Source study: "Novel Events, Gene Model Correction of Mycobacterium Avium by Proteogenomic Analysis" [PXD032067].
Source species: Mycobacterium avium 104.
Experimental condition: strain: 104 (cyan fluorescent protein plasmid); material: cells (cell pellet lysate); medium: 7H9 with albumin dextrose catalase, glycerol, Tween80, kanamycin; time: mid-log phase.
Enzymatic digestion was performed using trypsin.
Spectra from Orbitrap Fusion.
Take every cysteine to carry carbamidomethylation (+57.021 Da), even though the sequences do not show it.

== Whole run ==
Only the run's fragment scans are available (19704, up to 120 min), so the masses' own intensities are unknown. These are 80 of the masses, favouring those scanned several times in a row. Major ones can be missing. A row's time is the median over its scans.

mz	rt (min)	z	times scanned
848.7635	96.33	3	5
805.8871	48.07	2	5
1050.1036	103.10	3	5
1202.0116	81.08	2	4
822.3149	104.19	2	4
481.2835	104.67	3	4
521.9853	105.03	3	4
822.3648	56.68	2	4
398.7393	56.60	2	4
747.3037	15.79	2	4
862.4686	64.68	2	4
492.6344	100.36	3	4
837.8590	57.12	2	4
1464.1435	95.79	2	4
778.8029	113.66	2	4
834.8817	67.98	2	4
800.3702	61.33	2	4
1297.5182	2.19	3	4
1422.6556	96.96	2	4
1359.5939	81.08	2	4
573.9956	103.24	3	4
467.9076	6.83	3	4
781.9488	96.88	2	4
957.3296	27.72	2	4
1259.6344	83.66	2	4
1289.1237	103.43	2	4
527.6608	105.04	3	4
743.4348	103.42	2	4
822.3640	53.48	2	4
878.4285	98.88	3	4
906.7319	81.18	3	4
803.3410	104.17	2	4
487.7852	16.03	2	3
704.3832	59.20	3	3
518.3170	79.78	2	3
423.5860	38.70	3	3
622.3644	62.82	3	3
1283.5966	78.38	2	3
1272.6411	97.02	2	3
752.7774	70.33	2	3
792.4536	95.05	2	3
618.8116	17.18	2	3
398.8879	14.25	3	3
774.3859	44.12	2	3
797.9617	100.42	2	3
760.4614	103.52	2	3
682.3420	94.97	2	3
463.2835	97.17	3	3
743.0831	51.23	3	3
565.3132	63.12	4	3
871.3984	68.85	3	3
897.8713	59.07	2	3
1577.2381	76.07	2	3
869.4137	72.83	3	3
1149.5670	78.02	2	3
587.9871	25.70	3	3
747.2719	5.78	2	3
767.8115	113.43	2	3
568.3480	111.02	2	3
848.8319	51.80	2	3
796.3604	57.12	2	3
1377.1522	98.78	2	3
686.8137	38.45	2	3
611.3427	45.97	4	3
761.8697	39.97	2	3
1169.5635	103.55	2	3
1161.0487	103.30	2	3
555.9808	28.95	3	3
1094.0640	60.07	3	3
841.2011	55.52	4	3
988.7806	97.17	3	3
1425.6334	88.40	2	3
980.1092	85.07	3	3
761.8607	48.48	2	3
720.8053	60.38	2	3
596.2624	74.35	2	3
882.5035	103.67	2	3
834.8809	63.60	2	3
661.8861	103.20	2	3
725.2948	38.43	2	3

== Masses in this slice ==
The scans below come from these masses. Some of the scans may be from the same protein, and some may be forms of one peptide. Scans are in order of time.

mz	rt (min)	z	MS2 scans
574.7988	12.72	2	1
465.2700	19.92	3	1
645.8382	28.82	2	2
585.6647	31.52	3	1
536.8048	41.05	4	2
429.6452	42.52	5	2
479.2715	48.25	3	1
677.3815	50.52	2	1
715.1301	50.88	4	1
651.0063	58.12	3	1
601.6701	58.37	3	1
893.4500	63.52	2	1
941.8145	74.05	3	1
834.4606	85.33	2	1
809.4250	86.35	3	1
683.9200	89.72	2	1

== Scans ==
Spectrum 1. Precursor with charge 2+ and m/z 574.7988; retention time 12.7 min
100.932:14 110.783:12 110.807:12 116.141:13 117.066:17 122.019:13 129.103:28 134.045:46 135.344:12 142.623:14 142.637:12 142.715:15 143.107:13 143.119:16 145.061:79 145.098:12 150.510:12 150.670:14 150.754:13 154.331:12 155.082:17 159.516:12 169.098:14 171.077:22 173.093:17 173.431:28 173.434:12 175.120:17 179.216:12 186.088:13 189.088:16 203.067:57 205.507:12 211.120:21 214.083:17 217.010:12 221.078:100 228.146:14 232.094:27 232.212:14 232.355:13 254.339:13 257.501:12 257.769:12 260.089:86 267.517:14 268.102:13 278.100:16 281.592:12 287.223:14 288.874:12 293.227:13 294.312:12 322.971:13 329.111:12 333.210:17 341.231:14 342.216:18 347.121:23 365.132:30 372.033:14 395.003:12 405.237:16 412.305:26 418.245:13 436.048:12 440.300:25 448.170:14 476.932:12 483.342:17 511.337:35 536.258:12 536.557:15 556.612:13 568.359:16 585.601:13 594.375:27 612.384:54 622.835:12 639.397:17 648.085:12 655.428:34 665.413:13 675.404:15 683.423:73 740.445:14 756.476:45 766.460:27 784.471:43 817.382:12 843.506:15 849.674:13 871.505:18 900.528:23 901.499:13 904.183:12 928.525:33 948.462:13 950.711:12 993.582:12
Proposed peptide: ARIVATATSGSD, 99%
Protein: Acetyl-CoA acetyltransferase (MAV_0980, A0A0H2ZTN6)
Ion assignments: 134.05 y1 +D, 221.08 y2 +S, 278.10 y3 +G, 365.13 y4 +S, 228.15 b2 +AR, 341.23 b3 +I, 440.30 b4 +V, 511.34 b5 +A, 612.38 b6 +T, 683.42 b7 +A, 342.22 b7²⁺, 784.47 b8 +T, 871.51 b9 +S, 928.53 b10 +G, 203.07 y2-H2O, 260.09 y3-H2O, 347.12 y4-H2O, 448.17 y5-H2O, 211.12 b2-NH3, 594.38 b6-H2O, 665.41 b7-H2O, 333.21 b7-H2O²⁺, 766.46 b8-H2O, 412.31 a4, 483.34 a5, 655.43 a7, 756.48 a8, 843.51 a9, 900.53 a10, 214.08 internal-SGS-H2O, 232.09 internal-SGS

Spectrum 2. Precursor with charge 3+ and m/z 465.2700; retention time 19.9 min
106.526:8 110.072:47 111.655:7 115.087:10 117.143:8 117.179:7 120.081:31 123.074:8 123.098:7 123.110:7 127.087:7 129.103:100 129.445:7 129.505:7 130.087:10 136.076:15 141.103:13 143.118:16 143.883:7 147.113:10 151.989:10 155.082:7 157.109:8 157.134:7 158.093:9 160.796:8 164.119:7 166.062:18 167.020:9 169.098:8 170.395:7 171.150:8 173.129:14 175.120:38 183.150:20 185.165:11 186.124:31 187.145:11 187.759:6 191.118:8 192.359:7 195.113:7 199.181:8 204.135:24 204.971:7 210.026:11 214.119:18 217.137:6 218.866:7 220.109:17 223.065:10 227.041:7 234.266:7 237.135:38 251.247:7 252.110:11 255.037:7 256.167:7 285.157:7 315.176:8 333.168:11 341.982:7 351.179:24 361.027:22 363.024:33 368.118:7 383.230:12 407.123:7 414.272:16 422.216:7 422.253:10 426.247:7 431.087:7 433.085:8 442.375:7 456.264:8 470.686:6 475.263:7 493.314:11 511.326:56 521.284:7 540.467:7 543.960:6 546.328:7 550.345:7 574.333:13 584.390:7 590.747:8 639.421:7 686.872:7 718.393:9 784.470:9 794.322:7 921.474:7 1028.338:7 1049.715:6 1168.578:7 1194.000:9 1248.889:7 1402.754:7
Proposed peptide: VHNVAFSKPPIGK, 99%
Protein: Cell wall synthesis protein Wag31 (wag31, A0A2A3L3G0)
Ion assignments: 147.11 y1 +K, 204.14 y2 +G, 414.27 y4 +PI, 511.33 y5 +P, 256.17 y5²⁺, 639.42 y6 +K, 237.14 b2 +VH, 351.18 b3 +N, 521.28 b5 +VA, 129.10 y1-H2O, 130.09 y1-NH3, 186.12 y2-H2O, 333.17 b3-H2O, 285.16 internal-NVA, 422.22 internal-HNVA, 110.07 Imm-H, 120.08 Imm-F

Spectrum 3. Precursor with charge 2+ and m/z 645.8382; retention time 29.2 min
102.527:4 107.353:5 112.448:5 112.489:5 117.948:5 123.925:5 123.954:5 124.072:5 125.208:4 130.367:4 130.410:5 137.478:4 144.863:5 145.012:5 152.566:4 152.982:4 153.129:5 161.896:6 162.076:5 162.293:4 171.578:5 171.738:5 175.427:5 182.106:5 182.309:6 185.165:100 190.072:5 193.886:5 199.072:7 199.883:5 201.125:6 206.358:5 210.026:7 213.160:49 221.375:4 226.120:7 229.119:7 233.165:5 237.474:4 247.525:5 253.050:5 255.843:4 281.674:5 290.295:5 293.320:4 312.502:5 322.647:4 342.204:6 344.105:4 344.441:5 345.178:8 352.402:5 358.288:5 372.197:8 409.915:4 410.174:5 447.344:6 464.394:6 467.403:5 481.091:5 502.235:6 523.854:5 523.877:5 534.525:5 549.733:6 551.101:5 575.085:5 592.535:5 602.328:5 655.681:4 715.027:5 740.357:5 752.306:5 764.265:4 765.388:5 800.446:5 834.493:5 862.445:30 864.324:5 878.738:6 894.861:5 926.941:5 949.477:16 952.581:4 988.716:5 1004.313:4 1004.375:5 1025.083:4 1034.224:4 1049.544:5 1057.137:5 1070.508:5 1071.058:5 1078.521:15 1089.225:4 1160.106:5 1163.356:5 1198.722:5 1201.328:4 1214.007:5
Proposed peptide: LVESPYRTPQT, 98%
Protein: isocitrate lyase (aceA, A0A0H2ZYT8)
Ion assignments: 345.18 y3 +PQT, 602.33 y5 +RT, 765.39 y6 +Y, 862.45 y7 +P, 949.48 y8 +S, 1078.52 y9 +E, 213.16 b2 +LV, 342.20 b3 +E, 185.17 a2

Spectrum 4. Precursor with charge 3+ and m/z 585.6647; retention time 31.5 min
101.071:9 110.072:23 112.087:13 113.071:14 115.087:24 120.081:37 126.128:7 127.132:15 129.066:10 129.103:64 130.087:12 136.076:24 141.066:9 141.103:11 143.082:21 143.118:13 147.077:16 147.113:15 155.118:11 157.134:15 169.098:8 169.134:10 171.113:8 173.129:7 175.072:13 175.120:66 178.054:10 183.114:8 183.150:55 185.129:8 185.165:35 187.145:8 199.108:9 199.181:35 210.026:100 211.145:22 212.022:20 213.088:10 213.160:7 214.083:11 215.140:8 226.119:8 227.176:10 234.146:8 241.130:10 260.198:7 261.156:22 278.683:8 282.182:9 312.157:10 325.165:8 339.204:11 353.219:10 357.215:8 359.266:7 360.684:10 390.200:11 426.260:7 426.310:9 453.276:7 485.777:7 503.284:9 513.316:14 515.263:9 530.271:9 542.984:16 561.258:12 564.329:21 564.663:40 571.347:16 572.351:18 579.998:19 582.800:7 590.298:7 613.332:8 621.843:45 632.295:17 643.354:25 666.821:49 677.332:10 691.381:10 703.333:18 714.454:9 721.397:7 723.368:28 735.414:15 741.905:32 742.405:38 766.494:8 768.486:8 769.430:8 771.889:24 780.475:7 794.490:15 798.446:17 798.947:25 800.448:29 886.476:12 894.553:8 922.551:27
Proposed peptide: AAITRPIAQLAASCRR, 95%
Protein: histidine kinase (MAV_4241, A0A0H3A188)
Ion assignments: 175.12 y1 +R, 325.17 y5²⁺, 360.68 y6²⁺ +A, 621.84 y11²⁺, 143.08 b2 +AA, 357.22 b4 +IT, 513.32 b5 +R, 794.49 b8 +PIA, 922.55 b9 +Q, 561.26 y4-NH3, 632.30 y5-NH3, 703.33 y6-NH3, 613.33 y11-NH3²⁺, 691.38 y12-NH3²⁺, 741.91 y13-NH3²⁺, 798.45 y14-NH3²⁺, 339.20 b4-H2O, 115.09 a2, 766.49 a8, 894.55 a9, 580.00 precursor-NH3³⁺, 282.18 internal-PIA, 101.07 Imm-Q, 112.09 Imm-R-NH3, 742.41 y13-NH3²⁺ isotope, 798.95 y14-NH3²⁺ isotope

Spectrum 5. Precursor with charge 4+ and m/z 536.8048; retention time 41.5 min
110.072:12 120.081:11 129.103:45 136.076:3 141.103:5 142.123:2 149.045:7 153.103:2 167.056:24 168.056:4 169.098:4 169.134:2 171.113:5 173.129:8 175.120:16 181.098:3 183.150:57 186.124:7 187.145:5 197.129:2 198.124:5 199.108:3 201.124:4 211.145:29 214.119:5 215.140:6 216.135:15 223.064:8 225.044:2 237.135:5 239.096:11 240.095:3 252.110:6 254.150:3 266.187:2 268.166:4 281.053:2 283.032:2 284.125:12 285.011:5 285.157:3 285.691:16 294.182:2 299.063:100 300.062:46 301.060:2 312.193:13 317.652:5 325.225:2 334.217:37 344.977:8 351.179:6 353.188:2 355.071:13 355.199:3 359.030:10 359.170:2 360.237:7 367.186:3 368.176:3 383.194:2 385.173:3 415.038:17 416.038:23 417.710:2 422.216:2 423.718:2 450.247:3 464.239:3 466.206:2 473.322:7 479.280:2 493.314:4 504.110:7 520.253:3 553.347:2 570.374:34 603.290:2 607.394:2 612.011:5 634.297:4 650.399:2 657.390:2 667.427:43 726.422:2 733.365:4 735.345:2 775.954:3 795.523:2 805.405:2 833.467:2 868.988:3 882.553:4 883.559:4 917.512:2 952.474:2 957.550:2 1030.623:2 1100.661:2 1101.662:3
Proposed peptide: PLTPADVHNVAFSKPPIGKR, 99%
Protein: Cell wall synthesis protein Wag31 (wag31, A0A2A3L3G0)
Ion assignments: 175.12 y1 +R, 360.24 y3 +GK, 473.32 y4 +I, 570.37 y5 +P, 285.69 y5²⁺, 667.43 y6 +P, 334.22 y6²⁺, 795.52 y7 +K, 882.55 y8 +S, 1100.66 y10 +AF, 657.39 y12²⁺ +NV, 211.15 b2 +PL, 312.19 b3 +T, 553.35 y5-NH3, 650.40 y6-NH3, 294.18 b3-H2O, 464.24 b9-H2O²⁺, 183.15 a2, 268.17 internal-PIG, 284.13 internal-PAD, 285.16 internal-NVA, 351.18 internal-VHN, 383.19 internal-PADV, 385.17 internal-TPAD, 422.22 internal-HNVA, 450.25 internal-VHNV, 466.21 internal-DVHN, 493.31 internal-PPIGK, 520.25 internal-PADVH, 634.30 internal-PADVHN, 110.07 Imm-H, 120.08 Imm-F

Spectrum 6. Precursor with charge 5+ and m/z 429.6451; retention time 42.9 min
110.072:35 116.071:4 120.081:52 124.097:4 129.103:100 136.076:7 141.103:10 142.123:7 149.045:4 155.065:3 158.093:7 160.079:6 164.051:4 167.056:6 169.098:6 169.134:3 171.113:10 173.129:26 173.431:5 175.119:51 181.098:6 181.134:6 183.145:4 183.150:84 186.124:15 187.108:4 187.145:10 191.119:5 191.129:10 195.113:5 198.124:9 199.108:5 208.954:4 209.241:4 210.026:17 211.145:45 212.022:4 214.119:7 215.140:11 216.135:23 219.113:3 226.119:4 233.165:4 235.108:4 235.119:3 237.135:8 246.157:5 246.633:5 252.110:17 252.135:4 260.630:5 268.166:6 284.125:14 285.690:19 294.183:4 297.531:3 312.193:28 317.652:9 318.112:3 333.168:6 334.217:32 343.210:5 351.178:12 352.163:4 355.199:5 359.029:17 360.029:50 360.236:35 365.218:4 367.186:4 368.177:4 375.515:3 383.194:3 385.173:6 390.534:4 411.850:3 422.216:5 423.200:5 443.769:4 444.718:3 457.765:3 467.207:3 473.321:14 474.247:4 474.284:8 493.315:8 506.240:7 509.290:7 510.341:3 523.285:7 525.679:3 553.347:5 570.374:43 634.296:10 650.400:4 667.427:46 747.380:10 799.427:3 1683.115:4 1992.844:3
The same neutral mass as scan 5, in a different charge state. Shared peaks include scan 5's b3, y1, y3, y4, y5, y5²⁺, y6 and y6²⁺.
Proposed peptide: PLTPADVHNVAFSKPPIGKR, 90%
Protein: Cell wall synthesis protein Wag31 (wag31, A0A2A3L3G0)
Ion assignments: 175.12 y1 +R, 360.24 y3 +GK, 473.32 y4 +I, 570.37 y5 +P, 285.69 y5²⁺, 667.43 y6 +P, 334.22 y6²⁺, 211.15 b2 +PL, 312.19 b3 +T, 158.09 y1-NH3, 343.21 y3-NH3, 553.35 y5-NH3, 650.40 y6-NH3, 294.18 b3-H2O, 183.15 a2, 141.10 internal-PA-CO, 169.10 internal-PA, 171.11 internal-VA, 181.10 internal-TP-H2O, 186.12 internal-GK, 187.15 internal-LT-CO, 191.12 internal-AF-CO, 195.11 internal-PP, 198.12 internal-SK-H2O, 199.11 internal-TP, 214.12 internal-NV, 215.14 internal-LT, 216.14 internal-SK, 219.11 internal-AF, 235.11 internal-FS, 237.14 internal-VH, 252.11 internal-HN, 268.17 internal-PIG, 284.13 internal-PAD, 351.18 internal-VHN, 352.16 internal-DVH, 365.22 internal-PPIG, 383.19 internal-PADV, 385.17 internal-TPAD, 422.22 internal-HNVA, 423.20 internal-ADVH, 493.32 internal-PPIGK, 634.30 internal-PADVHN, 110.07 Imm-H, 120.08 Imm-F

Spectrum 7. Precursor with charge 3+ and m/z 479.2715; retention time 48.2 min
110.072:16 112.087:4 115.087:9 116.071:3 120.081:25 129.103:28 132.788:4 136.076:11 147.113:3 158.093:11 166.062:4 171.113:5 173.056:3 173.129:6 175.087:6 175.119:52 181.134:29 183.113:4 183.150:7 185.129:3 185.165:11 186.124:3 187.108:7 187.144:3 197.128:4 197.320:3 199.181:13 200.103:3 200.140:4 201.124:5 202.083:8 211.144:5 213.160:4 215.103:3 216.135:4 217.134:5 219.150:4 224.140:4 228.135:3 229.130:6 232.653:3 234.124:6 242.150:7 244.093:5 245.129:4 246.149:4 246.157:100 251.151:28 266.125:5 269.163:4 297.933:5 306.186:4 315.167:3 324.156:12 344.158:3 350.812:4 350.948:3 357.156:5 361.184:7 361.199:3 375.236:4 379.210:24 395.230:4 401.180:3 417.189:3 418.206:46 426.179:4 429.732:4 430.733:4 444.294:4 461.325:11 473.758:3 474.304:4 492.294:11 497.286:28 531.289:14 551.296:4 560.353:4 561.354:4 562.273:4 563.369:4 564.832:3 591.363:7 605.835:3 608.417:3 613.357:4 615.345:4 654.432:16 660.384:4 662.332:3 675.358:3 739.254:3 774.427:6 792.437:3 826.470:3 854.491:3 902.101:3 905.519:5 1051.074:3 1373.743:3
Proposed peptide: LHQLVSNLLGN(+0.98)AR, 99%
Protein: histidine kinase (MAV_1175, A0A0H2ZS84)
Ion assignments: 175.12 y1 +R, 246.16 y2 +A, 361.18 y3 +N(+0.98), 418.21 y4 +G, 531.29 y5 +L, 251.15 b2 +LH, 379.21 b3 +Q, 492.29 b4 +L, 591.36 b5 +V, 792.44 b7 +SN, 905.52 b8 +L, 158.09 y1-NH3, 229.13 y2-NH3, 344.16 y3-NH3, 401.18 y4-NH3, 361.20 b3-H2O, 660.38 b6-H2O, 774.43 b7-H2O, 563.37 a5, 171.11 internal-LG, 173.06 internal-GN(+0.98), 185.17 internal-LV-CO, 187.11 internal-VS, 200.14 internal-NL-CO, 202.08 internal-SN, 213.16 internal-LV, 228.14 internal-NL, 242.15 internal-QL, 244.09 internal-GN(+0.98)A, 266.13 internal-HQ, 315.17 internal-SNL, 110.07 Imm-H, 112.09 Imm-R-NH3

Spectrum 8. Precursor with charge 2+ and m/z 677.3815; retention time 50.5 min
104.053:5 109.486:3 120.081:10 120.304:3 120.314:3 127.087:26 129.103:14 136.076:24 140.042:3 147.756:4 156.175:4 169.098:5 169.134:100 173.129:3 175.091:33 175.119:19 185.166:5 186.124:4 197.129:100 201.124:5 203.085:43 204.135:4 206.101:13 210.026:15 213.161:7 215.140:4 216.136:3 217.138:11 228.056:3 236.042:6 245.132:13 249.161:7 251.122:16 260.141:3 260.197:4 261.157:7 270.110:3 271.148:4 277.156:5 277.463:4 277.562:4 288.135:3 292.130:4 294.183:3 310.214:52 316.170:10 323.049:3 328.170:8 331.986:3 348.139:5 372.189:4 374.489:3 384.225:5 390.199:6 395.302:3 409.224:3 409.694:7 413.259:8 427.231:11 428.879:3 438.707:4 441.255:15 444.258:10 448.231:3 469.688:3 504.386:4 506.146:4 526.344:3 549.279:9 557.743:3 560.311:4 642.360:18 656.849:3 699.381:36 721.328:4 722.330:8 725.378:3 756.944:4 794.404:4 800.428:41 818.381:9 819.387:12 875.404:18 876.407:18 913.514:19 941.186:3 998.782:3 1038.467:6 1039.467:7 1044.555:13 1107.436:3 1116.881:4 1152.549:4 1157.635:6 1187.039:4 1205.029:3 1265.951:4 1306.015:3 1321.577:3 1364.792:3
Proposed peptide: PVIMLTGPTPATR, 99%
Protein: Acetyl-CoA acetyltransferase (MAV_0980, A0A0H2ZTN6)
Ion assignments: 175.12 y1 +R, 444.26 y4 +PAT, 642.36 y6 +PT, 699.38 y7 +G, 800.43 y8 +T, 913.51 y9 +L, 1044.56 y10 +M, 1157.64 y11 +I, 197.13 b2 +PV, 310.21 b3 +I, 441.26 b4 +M, 427.23 y4-NH3, 169.13 a2, 413.26 a4, 169.10 internal-PA, 185.17 internal-VI-CO, 213.16 internal-VI, 215.14 internal-LT, 217.14 internal-IM-CO, 245.13 internal-IM, 104.05 Imm-M

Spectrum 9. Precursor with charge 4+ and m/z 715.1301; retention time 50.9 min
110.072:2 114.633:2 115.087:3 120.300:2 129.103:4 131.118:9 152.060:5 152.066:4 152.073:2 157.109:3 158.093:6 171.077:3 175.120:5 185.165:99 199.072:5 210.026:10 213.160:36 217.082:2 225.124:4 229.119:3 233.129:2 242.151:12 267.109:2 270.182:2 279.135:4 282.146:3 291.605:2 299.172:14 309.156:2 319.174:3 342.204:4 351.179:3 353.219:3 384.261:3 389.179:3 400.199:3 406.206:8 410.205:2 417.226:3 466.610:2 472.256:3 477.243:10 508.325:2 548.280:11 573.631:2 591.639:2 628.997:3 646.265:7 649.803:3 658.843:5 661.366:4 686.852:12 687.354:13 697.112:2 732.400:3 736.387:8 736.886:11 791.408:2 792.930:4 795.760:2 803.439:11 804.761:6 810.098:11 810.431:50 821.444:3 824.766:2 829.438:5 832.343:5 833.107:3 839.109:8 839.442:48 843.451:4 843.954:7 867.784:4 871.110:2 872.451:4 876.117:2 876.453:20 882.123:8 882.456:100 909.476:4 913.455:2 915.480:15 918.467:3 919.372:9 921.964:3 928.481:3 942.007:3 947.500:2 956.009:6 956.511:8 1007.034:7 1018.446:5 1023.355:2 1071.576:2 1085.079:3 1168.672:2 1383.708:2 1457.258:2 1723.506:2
Proposed peptide: LVESPYRTPQTLVGGPRSDAALAASSGR isolated at M+1, 99%
Protein: isocitrate lyase (aceA, A0A0H2ZYT8)
Ion assignments: 175.12 y1 +R, 319.17 y3 +SG, 406.21 y4 +S, 477.24 y5 +A, 548.28 y6 +A, 661.37 y7 +L, 732.40 y8 +A, 803.44 y9 +A, 918.47 y10 +D, 686.85 y15²⁺, 736.39 y16²⁺ +V, 792.93 y17²⁺ +L, 843.45 y18²⁺ +T, 956.01 y20²⁺ +PQ, 810.10 y24³⁺, 839.11 y25³⁺ +S, 882.12 y26³⁺ +E, 213.16 b2 +LV, 342.20 b3 +E, 157.11 y1-H2O, 158.09 y1-NH3, 389.18 y4-NH3, 947.50 y20-NH3²⁺, 185.17 a2, 199.07 internal-ES-H2O, 217.08 internal-ES, 229.12 internal-VE, 270.18 internal-LVG, 417.23 internal-PYR, 687.35 y15²⁺ isotope, 736.89 y16²⁺ isotope, 810.43 y24³⁺ isotope, 839.44 y25³⁺ isotope, 843.95 y18²⁺ isotope, 882.46 y26³⁺ isotope, 956.51 y20²⁺ isotope

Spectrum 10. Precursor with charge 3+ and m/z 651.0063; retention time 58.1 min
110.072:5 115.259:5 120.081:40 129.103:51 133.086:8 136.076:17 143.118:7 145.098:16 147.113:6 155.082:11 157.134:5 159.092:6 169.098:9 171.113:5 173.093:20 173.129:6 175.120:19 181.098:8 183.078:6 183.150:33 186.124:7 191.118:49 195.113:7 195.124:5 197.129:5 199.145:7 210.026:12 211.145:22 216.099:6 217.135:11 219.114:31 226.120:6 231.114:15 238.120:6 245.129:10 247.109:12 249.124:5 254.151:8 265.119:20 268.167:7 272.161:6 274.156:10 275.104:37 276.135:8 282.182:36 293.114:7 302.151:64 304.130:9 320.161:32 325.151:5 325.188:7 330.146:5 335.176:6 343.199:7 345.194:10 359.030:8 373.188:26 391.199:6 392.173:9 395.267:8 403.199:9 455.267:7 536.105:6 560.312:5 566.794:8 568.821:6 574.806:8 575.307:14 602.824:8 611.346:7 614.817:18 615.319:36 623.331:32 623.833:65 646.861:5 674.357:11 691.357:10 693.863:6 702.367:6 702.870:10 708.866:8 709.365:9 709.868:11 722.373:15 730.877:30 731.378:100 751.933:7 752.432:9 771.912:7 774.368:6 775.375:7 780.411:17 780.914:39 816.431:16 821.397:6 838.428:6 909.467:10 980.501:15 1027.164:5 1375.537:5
Proposed peptide: AFTAVGGTPPFITAARGCR isolated at M+1, 99%
Protein: Glutamate-1-semialdehyde 2,1-aminomutase (hemL, A0QLG2)
Ion assignments: 175.12 y1 +R, 392.17 y3 +GC, 574.81 y10²⁺, 623.33 y11²⁺ +P, 702.37 y13²⁺ +GT, 730.88 y14²⁺ +G, 780.41 y15²⁺ +V, 219.11 b2 +AF, 320.16 b3 +T, 391.20 b4 +A, 774.37 y7-NH3, 614.82 y11-NH3²⁺, 302.15 b3-H2O, 373.19 b4-H2O, 191.12 a2, 216.10 internal-GGT, 254.15 internal-TAV-H2O, 272.16 internal-TAV, 455.27 internal-PPFI, 120.08 Imm-F, 575.31 y10²⁺ isotope, 615.32 y11-NH3²⁺ isotope, 623.83 y11²⁺ isotope, 702.87 y13²⁺ isotope, 731.38 y14²⁺ isotope, 775.38 y7-NH3 isotope, 780.91 y15²⁺ isotope

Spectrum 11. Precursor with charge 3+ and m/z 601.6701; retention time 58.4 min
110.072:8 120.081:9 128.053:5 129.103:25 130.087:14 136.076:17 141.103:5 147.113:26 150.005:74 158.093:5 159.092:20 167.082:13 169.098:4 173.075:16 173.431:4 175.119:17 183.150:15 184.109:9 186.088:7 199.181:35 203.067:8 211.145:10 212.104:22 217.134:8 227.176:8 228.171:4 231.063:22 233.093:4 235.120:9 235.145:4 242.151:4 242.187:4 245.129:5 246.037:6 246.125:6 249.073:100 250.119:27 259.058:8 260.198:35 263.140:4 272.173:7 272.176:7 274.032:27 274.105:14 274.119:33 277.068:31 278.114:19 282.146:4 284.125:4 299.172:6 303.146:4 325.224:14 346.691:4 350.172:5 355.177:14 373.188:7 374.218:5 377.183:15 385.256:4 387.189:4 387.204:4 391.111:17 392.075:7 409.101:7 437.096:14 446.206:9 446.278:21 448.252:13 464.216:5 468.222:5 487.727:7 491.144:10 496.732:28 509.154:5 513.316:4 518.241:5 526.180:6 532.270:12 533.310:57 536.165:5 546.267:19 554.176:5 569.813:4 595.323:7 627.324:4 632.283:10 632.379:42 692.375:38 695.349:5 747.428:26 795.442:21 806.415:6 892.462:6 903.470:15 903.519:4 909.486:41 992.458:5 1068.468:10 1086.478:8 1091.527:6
Proposed peptide: LLSDALTNAGVPHQIPR isolated at M+1, 85%
Protein: Glutamate-1-semialdehyde 2,1-aminomutase (hemL, A0QLG2)
Ion assignments: 175.12 y1 +R, 272.17 y2 +P, 385.26 y3 +I, 513.32 y4 +Q, 747.43 y6 +PH, 374.22 y6²⁺, 903.52 y8 +GV, 595.32 y11²⁺ +TNA, 227.18 b2 +LL, 158.09 y1-NH3, 199.18 a2, 110.07 Imm-H

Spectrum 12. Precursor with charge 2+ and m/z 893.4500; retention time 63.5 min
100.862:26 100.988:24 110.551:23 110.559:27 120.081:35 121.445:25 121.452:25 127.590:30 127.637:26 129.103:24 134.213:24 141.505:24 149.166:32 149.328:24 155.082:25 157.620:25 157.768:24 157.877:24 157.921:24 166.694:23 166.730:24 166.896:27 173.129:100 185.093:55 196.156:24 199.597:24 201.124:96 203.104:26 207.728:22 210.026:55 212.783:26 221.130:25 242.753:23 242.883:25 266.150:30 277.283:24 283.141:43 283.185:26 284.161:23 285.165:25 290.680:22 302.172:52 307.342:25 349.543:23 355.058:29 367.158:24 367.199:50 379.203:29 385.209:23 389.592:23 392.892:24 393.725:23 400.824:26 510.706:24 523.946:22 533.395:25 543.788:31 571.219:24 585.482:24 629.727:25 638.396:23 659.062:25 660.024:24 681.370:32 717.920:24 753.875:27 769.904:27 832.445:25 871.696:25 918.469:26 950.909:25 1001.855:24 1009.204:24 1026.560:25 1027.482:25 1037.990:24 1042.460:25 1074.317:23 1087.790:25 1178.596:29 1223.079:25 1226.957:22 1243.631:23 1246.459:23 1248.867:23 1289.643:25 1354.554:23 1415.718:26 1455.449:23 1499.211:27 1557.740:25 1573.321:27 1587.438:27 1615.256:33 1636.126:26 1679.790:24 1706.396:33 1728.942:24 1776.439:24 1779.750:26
Proposed peptide: SITTFGPYSPGQAVTMK isolated at M+1, 60%
Protein: isocitrate lyase (aceA, A0A0H2ZYT8), if the peptide is right
Ion assignments: 379.20 y3 +TMK, 918.47 y9, 1178.60 y11 +PY, 201.12 b2 +SI, 302.17 b3 +T, 129.10 y1-H2O, 284.16 b3-H2O, 385.21 b4-H2O, 173.13 a2, 120.08 Imm-F

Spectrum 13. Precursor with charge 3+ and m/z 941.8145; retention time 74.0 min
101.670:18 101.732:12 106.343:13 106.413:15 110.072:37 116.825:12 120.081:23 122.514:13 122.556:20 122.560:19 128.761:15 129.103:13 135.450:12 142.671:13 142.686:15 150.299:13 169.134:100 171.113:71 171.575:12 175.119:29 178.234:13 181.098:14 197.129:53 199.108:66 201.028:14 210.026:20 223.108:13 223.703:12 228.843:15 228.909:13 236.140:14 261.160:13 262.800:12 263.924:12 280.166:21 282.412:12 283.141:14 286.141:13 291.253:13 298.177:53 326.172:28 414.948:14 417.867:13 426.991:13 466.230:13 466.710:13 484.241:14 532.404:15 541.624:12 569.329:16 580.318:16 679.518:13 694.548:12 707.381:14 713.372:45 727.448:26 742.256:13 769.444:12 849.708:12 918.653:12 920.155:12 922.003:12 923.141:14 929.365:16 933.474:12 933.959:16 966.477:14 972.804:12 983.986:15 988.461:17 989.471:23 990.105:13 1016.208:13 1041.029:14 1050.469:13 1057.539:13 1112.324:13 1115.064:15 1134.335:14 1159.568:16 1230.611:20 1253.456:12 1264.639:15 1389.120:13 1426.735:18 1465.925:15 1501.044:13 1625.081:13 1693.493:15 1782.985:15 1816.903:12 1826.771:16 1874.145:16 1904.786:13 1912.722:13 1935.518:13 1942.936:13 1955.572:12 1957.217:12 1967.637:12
Proposed peptide: TPVEGLFLTGSGTHPVAGISGMPGQNAAR isolated at M+1, 60%
Protein: Pyridine nucleotide-disulfide oxidoreductase domain-containing protein 2 (MAV_5090, A0A0H3A209), if the peptide is right
Ion assignments: 175.12 y1 +R, 713.37 y7, 988.46 y10 +SGM, 199.11 b2 +TP, 298.18 b3 +V, 484.24 b5 +EG, 181.10 b2-H2O, 280.17 b3-H2O, 466.23 b5-H2O, 171.11 a2, 283.14 internal-PGQ, 286.14 internal-VEG, 326.17 internal-PVE, 110.07 Imm-H, 120.08 Imm-F, 989.47 y10 isotope

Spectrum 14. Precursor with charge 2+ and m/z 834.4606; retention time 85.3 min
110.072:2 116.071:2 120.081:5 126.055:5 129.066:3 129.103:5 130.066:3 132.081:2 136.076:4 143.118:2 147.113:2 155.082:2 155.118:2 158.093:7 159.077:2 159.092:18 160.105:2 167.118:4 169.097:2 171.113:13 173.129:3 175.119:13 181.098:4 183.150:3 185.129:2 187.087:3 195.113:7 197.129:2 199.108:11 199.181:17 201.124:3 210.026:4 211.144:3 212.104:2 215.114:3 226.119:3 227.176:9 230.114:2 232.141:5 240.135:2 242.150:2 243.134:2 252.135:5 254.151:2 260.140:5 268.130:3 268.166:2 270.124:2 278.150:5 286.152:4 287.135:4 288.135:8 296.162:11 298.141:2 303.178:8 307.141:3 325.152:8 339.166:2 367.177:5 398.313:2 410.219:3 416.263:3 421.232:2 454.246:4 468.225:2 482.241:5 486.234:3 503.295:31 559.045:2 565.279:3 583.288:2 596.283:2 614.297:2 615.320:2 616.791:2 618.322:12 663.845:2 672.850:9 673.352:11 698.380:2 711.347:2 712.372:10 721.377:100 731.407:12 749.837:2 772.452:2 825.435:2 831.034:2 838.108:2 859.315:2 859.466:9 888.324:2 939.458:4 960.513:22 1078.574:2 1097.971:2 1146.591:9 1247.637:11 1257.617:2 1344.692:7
Proposed peptide: LLPPTWTQLDSLAGR, 99%
Protein: Hydrolase, nudix family protein, putative (MAV_3905, A0A0H3A3L9)
Ion assignments: 175.12 y1 +R, 232.14 y2 +G, 303.18 y3 +A, 416.26 y4 +L, 503.30 y5 +S, 618.32 y6 +D, 731.41 y7 +L, 859.47 y8 +Q, 960.51 y9 +T, 1146.59 y10 +W, 1247.64 y11 +T, 1344.69 y12 +P, 672.85 y12²⁺, 721.38 y13²⁺ +P, 227.18 b2 +LL, 158.09 y1-NH3, 215.11 y2-NH3, 286.15 y3-NH3, 421.23 y8-H2O²⁺, 615.32 y11-H2O²⁺, 663.85 y12-H2O²⁺, 712.37 y13-H2O²⁺, 199.18 a2, 129.07 internal-AG, 167.12 internal-PP-CO, 171.11 internal-PT-CO, 173.13 internal-SL-CO, 181.10 internal-PT-H2O, 183.15 internal-LP-CO, 185.13 internal-LA, 195.11 internal-PP, 199.11 internal-PT, 201.12 internal-SL, 211.14 internal-LP, 212.10 internal-TQ-H2O, 230.11 internal-TQ, 242.15 internal-QL, 260.14 internal-TW-CO, 270.12 internal-TW-H2O, 278.15 internal-PPT-H2O, 288.14 internal-TW, 296.16 internal-PPT, 482.24 internal-PPTW, 486.23 internal-PTWT, 583.29 internal-PPTWT, 614.30 internal-PTWTQ, 711.35 internal-PPTWTQ, 159.09 Imm-W, 673.35 y12²⁺ isotope

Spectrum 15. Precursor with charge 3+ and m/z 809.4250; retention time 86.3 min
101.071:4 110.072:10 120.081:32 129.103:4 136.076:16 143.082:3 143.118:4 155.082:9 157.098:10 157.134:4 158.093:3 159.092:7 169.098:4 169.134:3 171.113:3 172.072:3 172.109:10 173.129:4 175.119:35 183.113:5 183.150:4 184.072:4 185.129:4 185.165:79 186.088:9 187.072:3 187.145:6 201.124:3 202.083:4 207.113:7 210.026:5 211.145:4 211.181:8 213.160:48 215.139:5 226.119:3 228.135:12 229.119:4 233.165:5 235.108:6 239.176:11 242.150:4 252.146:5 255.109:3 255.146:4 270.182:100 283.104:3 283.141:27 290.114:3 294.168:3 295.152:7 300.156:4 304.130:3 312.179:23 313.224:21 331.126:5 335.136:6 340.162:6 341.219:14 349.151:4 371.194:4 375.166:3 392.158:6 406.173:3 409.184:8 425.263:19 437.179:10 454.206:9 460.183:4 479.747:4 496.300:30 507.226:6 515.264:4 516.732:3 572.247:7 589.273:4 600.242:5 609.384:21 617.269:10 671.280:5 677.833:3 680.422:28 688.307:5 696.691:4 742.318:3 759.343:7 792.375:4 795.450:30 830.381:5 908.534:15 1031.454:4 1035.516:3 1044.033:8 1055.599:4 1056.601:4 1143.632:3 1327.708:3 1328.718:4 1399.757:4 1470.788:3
Proposed peptide: IVGAPGQGNYAAANSFLDALAIHR, 99%
Protein: Erythronolide synthase, modules 3 and 4 (MAV_3108, A0A0H2ZR47)
Ion assignments: 175.12 y1 +R, 312.18 y2 +H, 425.26 y3 +I, 496.30 y4 +A, 609.38 y5 +L, 680.42 y6 +A, 795.45 y7 +D, 908.53 y8 +L, 1055.60 y9 +F, 1327.71 y12 +ANS, 213.16 b2 +IV, 270.18 b3 +G, 341.22 b4 +A, 158.09 y1-NH3, 294.17 y2-H2O, 295.15 y2-NH3, 185.17 a2, 313.22 a4, 129.10 internal-VG-CO, 143.08 internal-AA, 155.08 internal-PG, 157.10 internal-VG, 157.13 internal-AL-CO, 169.10 internal-AP, 172.07 internal-GN, 184.07 internal-NS-H2O, 185.13 internal-AL, 186.09 internal-GQ, 187.07 internal-DA, 201.12 internal-LD-CO, 202.08 internal-NS, 207.11 internal-YA-CO, 226.12 internal-GAP, 228.14 internal-VGA, 229.12 internal-LD, 235.11 internal-YA, 283.14 internal-PGQ, 300.16 internal-LDA, 335.14 internal-GNY, 340.16 internal-PGQG, 349.15 internal-NYA, 371.19 internal-DALA, 406.17 internal-GNYA, 454.21 internal-PGQGN, 617.27 internal-PGQGNY, 101.07 Imm-Q, 110.07 Imm-H, 120.08 Imm-F, 136.08 Imm-Y, 1056.60 y9 isotope, 1328.72 y12 isotope

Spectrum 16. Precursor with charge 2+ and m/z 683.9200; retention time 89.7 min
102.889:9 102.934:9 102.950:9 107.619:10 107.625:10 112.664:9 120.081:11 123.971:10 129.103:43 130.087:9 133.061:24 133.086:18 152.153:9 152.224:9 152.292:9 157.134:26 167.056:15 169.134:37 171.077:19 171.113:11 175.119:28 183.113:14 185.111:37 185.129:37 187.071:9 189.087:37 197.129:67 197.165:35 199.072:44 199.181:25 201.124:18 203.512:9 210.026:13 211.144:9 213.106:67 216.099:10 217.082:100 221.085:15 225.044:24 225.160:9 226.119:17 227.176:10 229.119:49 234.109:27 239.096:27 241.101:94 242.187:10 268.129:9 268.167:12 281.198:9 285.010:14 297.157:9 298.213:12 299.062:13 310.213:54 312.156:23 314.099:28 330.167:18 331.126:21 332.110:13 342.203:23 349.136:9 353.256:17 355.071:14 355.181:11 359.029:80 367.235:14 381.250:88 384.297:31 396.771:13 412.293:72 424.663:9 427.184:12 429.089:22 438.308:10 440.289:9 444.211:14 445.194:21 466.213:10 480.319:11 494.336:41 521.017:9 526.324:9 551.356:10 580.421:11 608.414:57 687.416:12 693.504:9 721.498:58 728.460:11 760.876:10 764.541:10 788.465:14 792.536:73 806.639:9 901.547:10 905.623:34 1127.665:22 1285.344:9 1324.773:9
Proposed peptide: KLGIPVIAILDTN, 99%
Protein: Small ribosomal subunit protein uS2 (rpsB, Q73VQ7, Mycolicibacterium paratuberculosis)
Ion assignments: 133.06 y1 +N, 234.11 y2 +T, 349.14 y3 +D, 242.19 b2 +KL, 412.29 b4 +GI, 608.41 b6 +PV, 721.50 b7 +I, 792.54 b8 +A, 396.77 b8²⁺, 905.62 b9 +I, 216.10 y2-H2O, 217.08 y2-NH3, 331.13 y3-H2O, 332.11 y3-NH3, 444.21 y4-H2O, 445.19 y4-NH3, 225.16 b2-NH3, 281.20 b3-H2O, 384.30 a4, 580.42 a6, 693.50 a7, 764.54 a8, 268.17 internal-GIP, 298.21 internal-IAI, 310.21 internal-IPV, 312.16 internal-LDT-H2O, 330.17 internal-LDT, 342.20 internal-ILD, 367.24 internal-GIPV, 381.25 internal-LGIP, 494.34 internal-PVIAI

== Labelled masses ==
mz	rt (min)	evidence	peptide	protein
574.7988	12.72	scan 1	ARIVATATSGSD	Acetyl-CoA acetyltransferase (A0A0H2ZTN6)
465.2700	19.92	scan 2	VHNVAFSKPPIGK	wag31
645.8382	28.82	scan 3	LVESPYRTPQT	aceA
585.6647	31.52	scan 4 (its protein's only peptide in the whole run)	AAITRPIAQLAASCRR	histidine kinase (A0A0H3A188) (rests on one peptide)
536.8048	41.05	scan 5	PLTPADVHNVAFSKPPIGKR	wag31
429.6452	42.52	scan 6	PLTPADVHNVAFSKPPIGKR	wag31
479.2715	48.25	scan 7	LHQLVSNLLGN(+0.98)AR	histidine kinase (A0A0H2ZS84)
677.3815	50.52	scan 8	PVIMLTGPTPATR	Acetyl-CoA acetyltransferase (A0A0H2ZTN6)
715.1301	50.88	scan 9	LVESPYRTPQTLVGGPRSDAALAASSGR isolated at M+1	aceA
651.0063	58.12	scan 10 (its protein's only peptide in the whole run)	AFTAVGGTPPFITAARGCR isolated at M+1	hemL (rests on one peptide)
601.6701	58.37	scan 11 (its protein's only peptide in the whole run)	LLSDALTNAGVPHQIPR isolated at M+1	hemL (rests on one peptide)
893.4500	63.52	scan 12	SITTFGPYSPGQAVTMK isolated at M+1 (uncertain)	aceA, if the peptide is right
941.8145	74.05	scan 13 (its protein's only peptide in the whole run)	TPVEGLFLTGSGTHPVAGISGMPGQNAAR isolated at M+1 (uncertain)	Pyridine nucleotide-disulfide oxidoreductase domain-containing protein 2 (A0A0H3A209), if the peptide is right (rests on one peptide)
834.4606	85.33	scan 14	LLPPTWTQLDSLAGR	Hydrolase, nudix family protein, putative (A0A0H3A3L9)
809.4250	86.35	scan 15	IVGAPGQGNYAAANSFLDALAIHR	Erythronolide synthase, modules 3 and 4 (A0A0H2ZR47)
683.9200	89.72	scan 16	KLGIPVIAILDTN	rpsB

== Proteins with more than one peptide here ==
- Scans 1 and 8: 2 peptides of Acetyl-CoA acetyltransferase (MAV_0980, A0A0H2ZTN6). These scans cover residues 284-308 of its 403 residues.
- Scans 2, 5 and 6: 2 peptides of Cell wall synthesis protein Wag31 (wag31, A0A2A3L3G0). These scans cover residues 2-21 of its 260 residues.
- Scans 3 and 9: 2 peptides of isocitrate lyase (aceA, A0A0H2ZYT8). These scans cover residues 553-580 of its 762 residues. Scan 12 may belong here too.
- Scans 10 and 11: 2 peptides of Glutamate-1-semialdehyde 2,1-aminomutase (hemL, A0QLG2). These scans cover residues 38-56 and 346-362 of its 445 residues.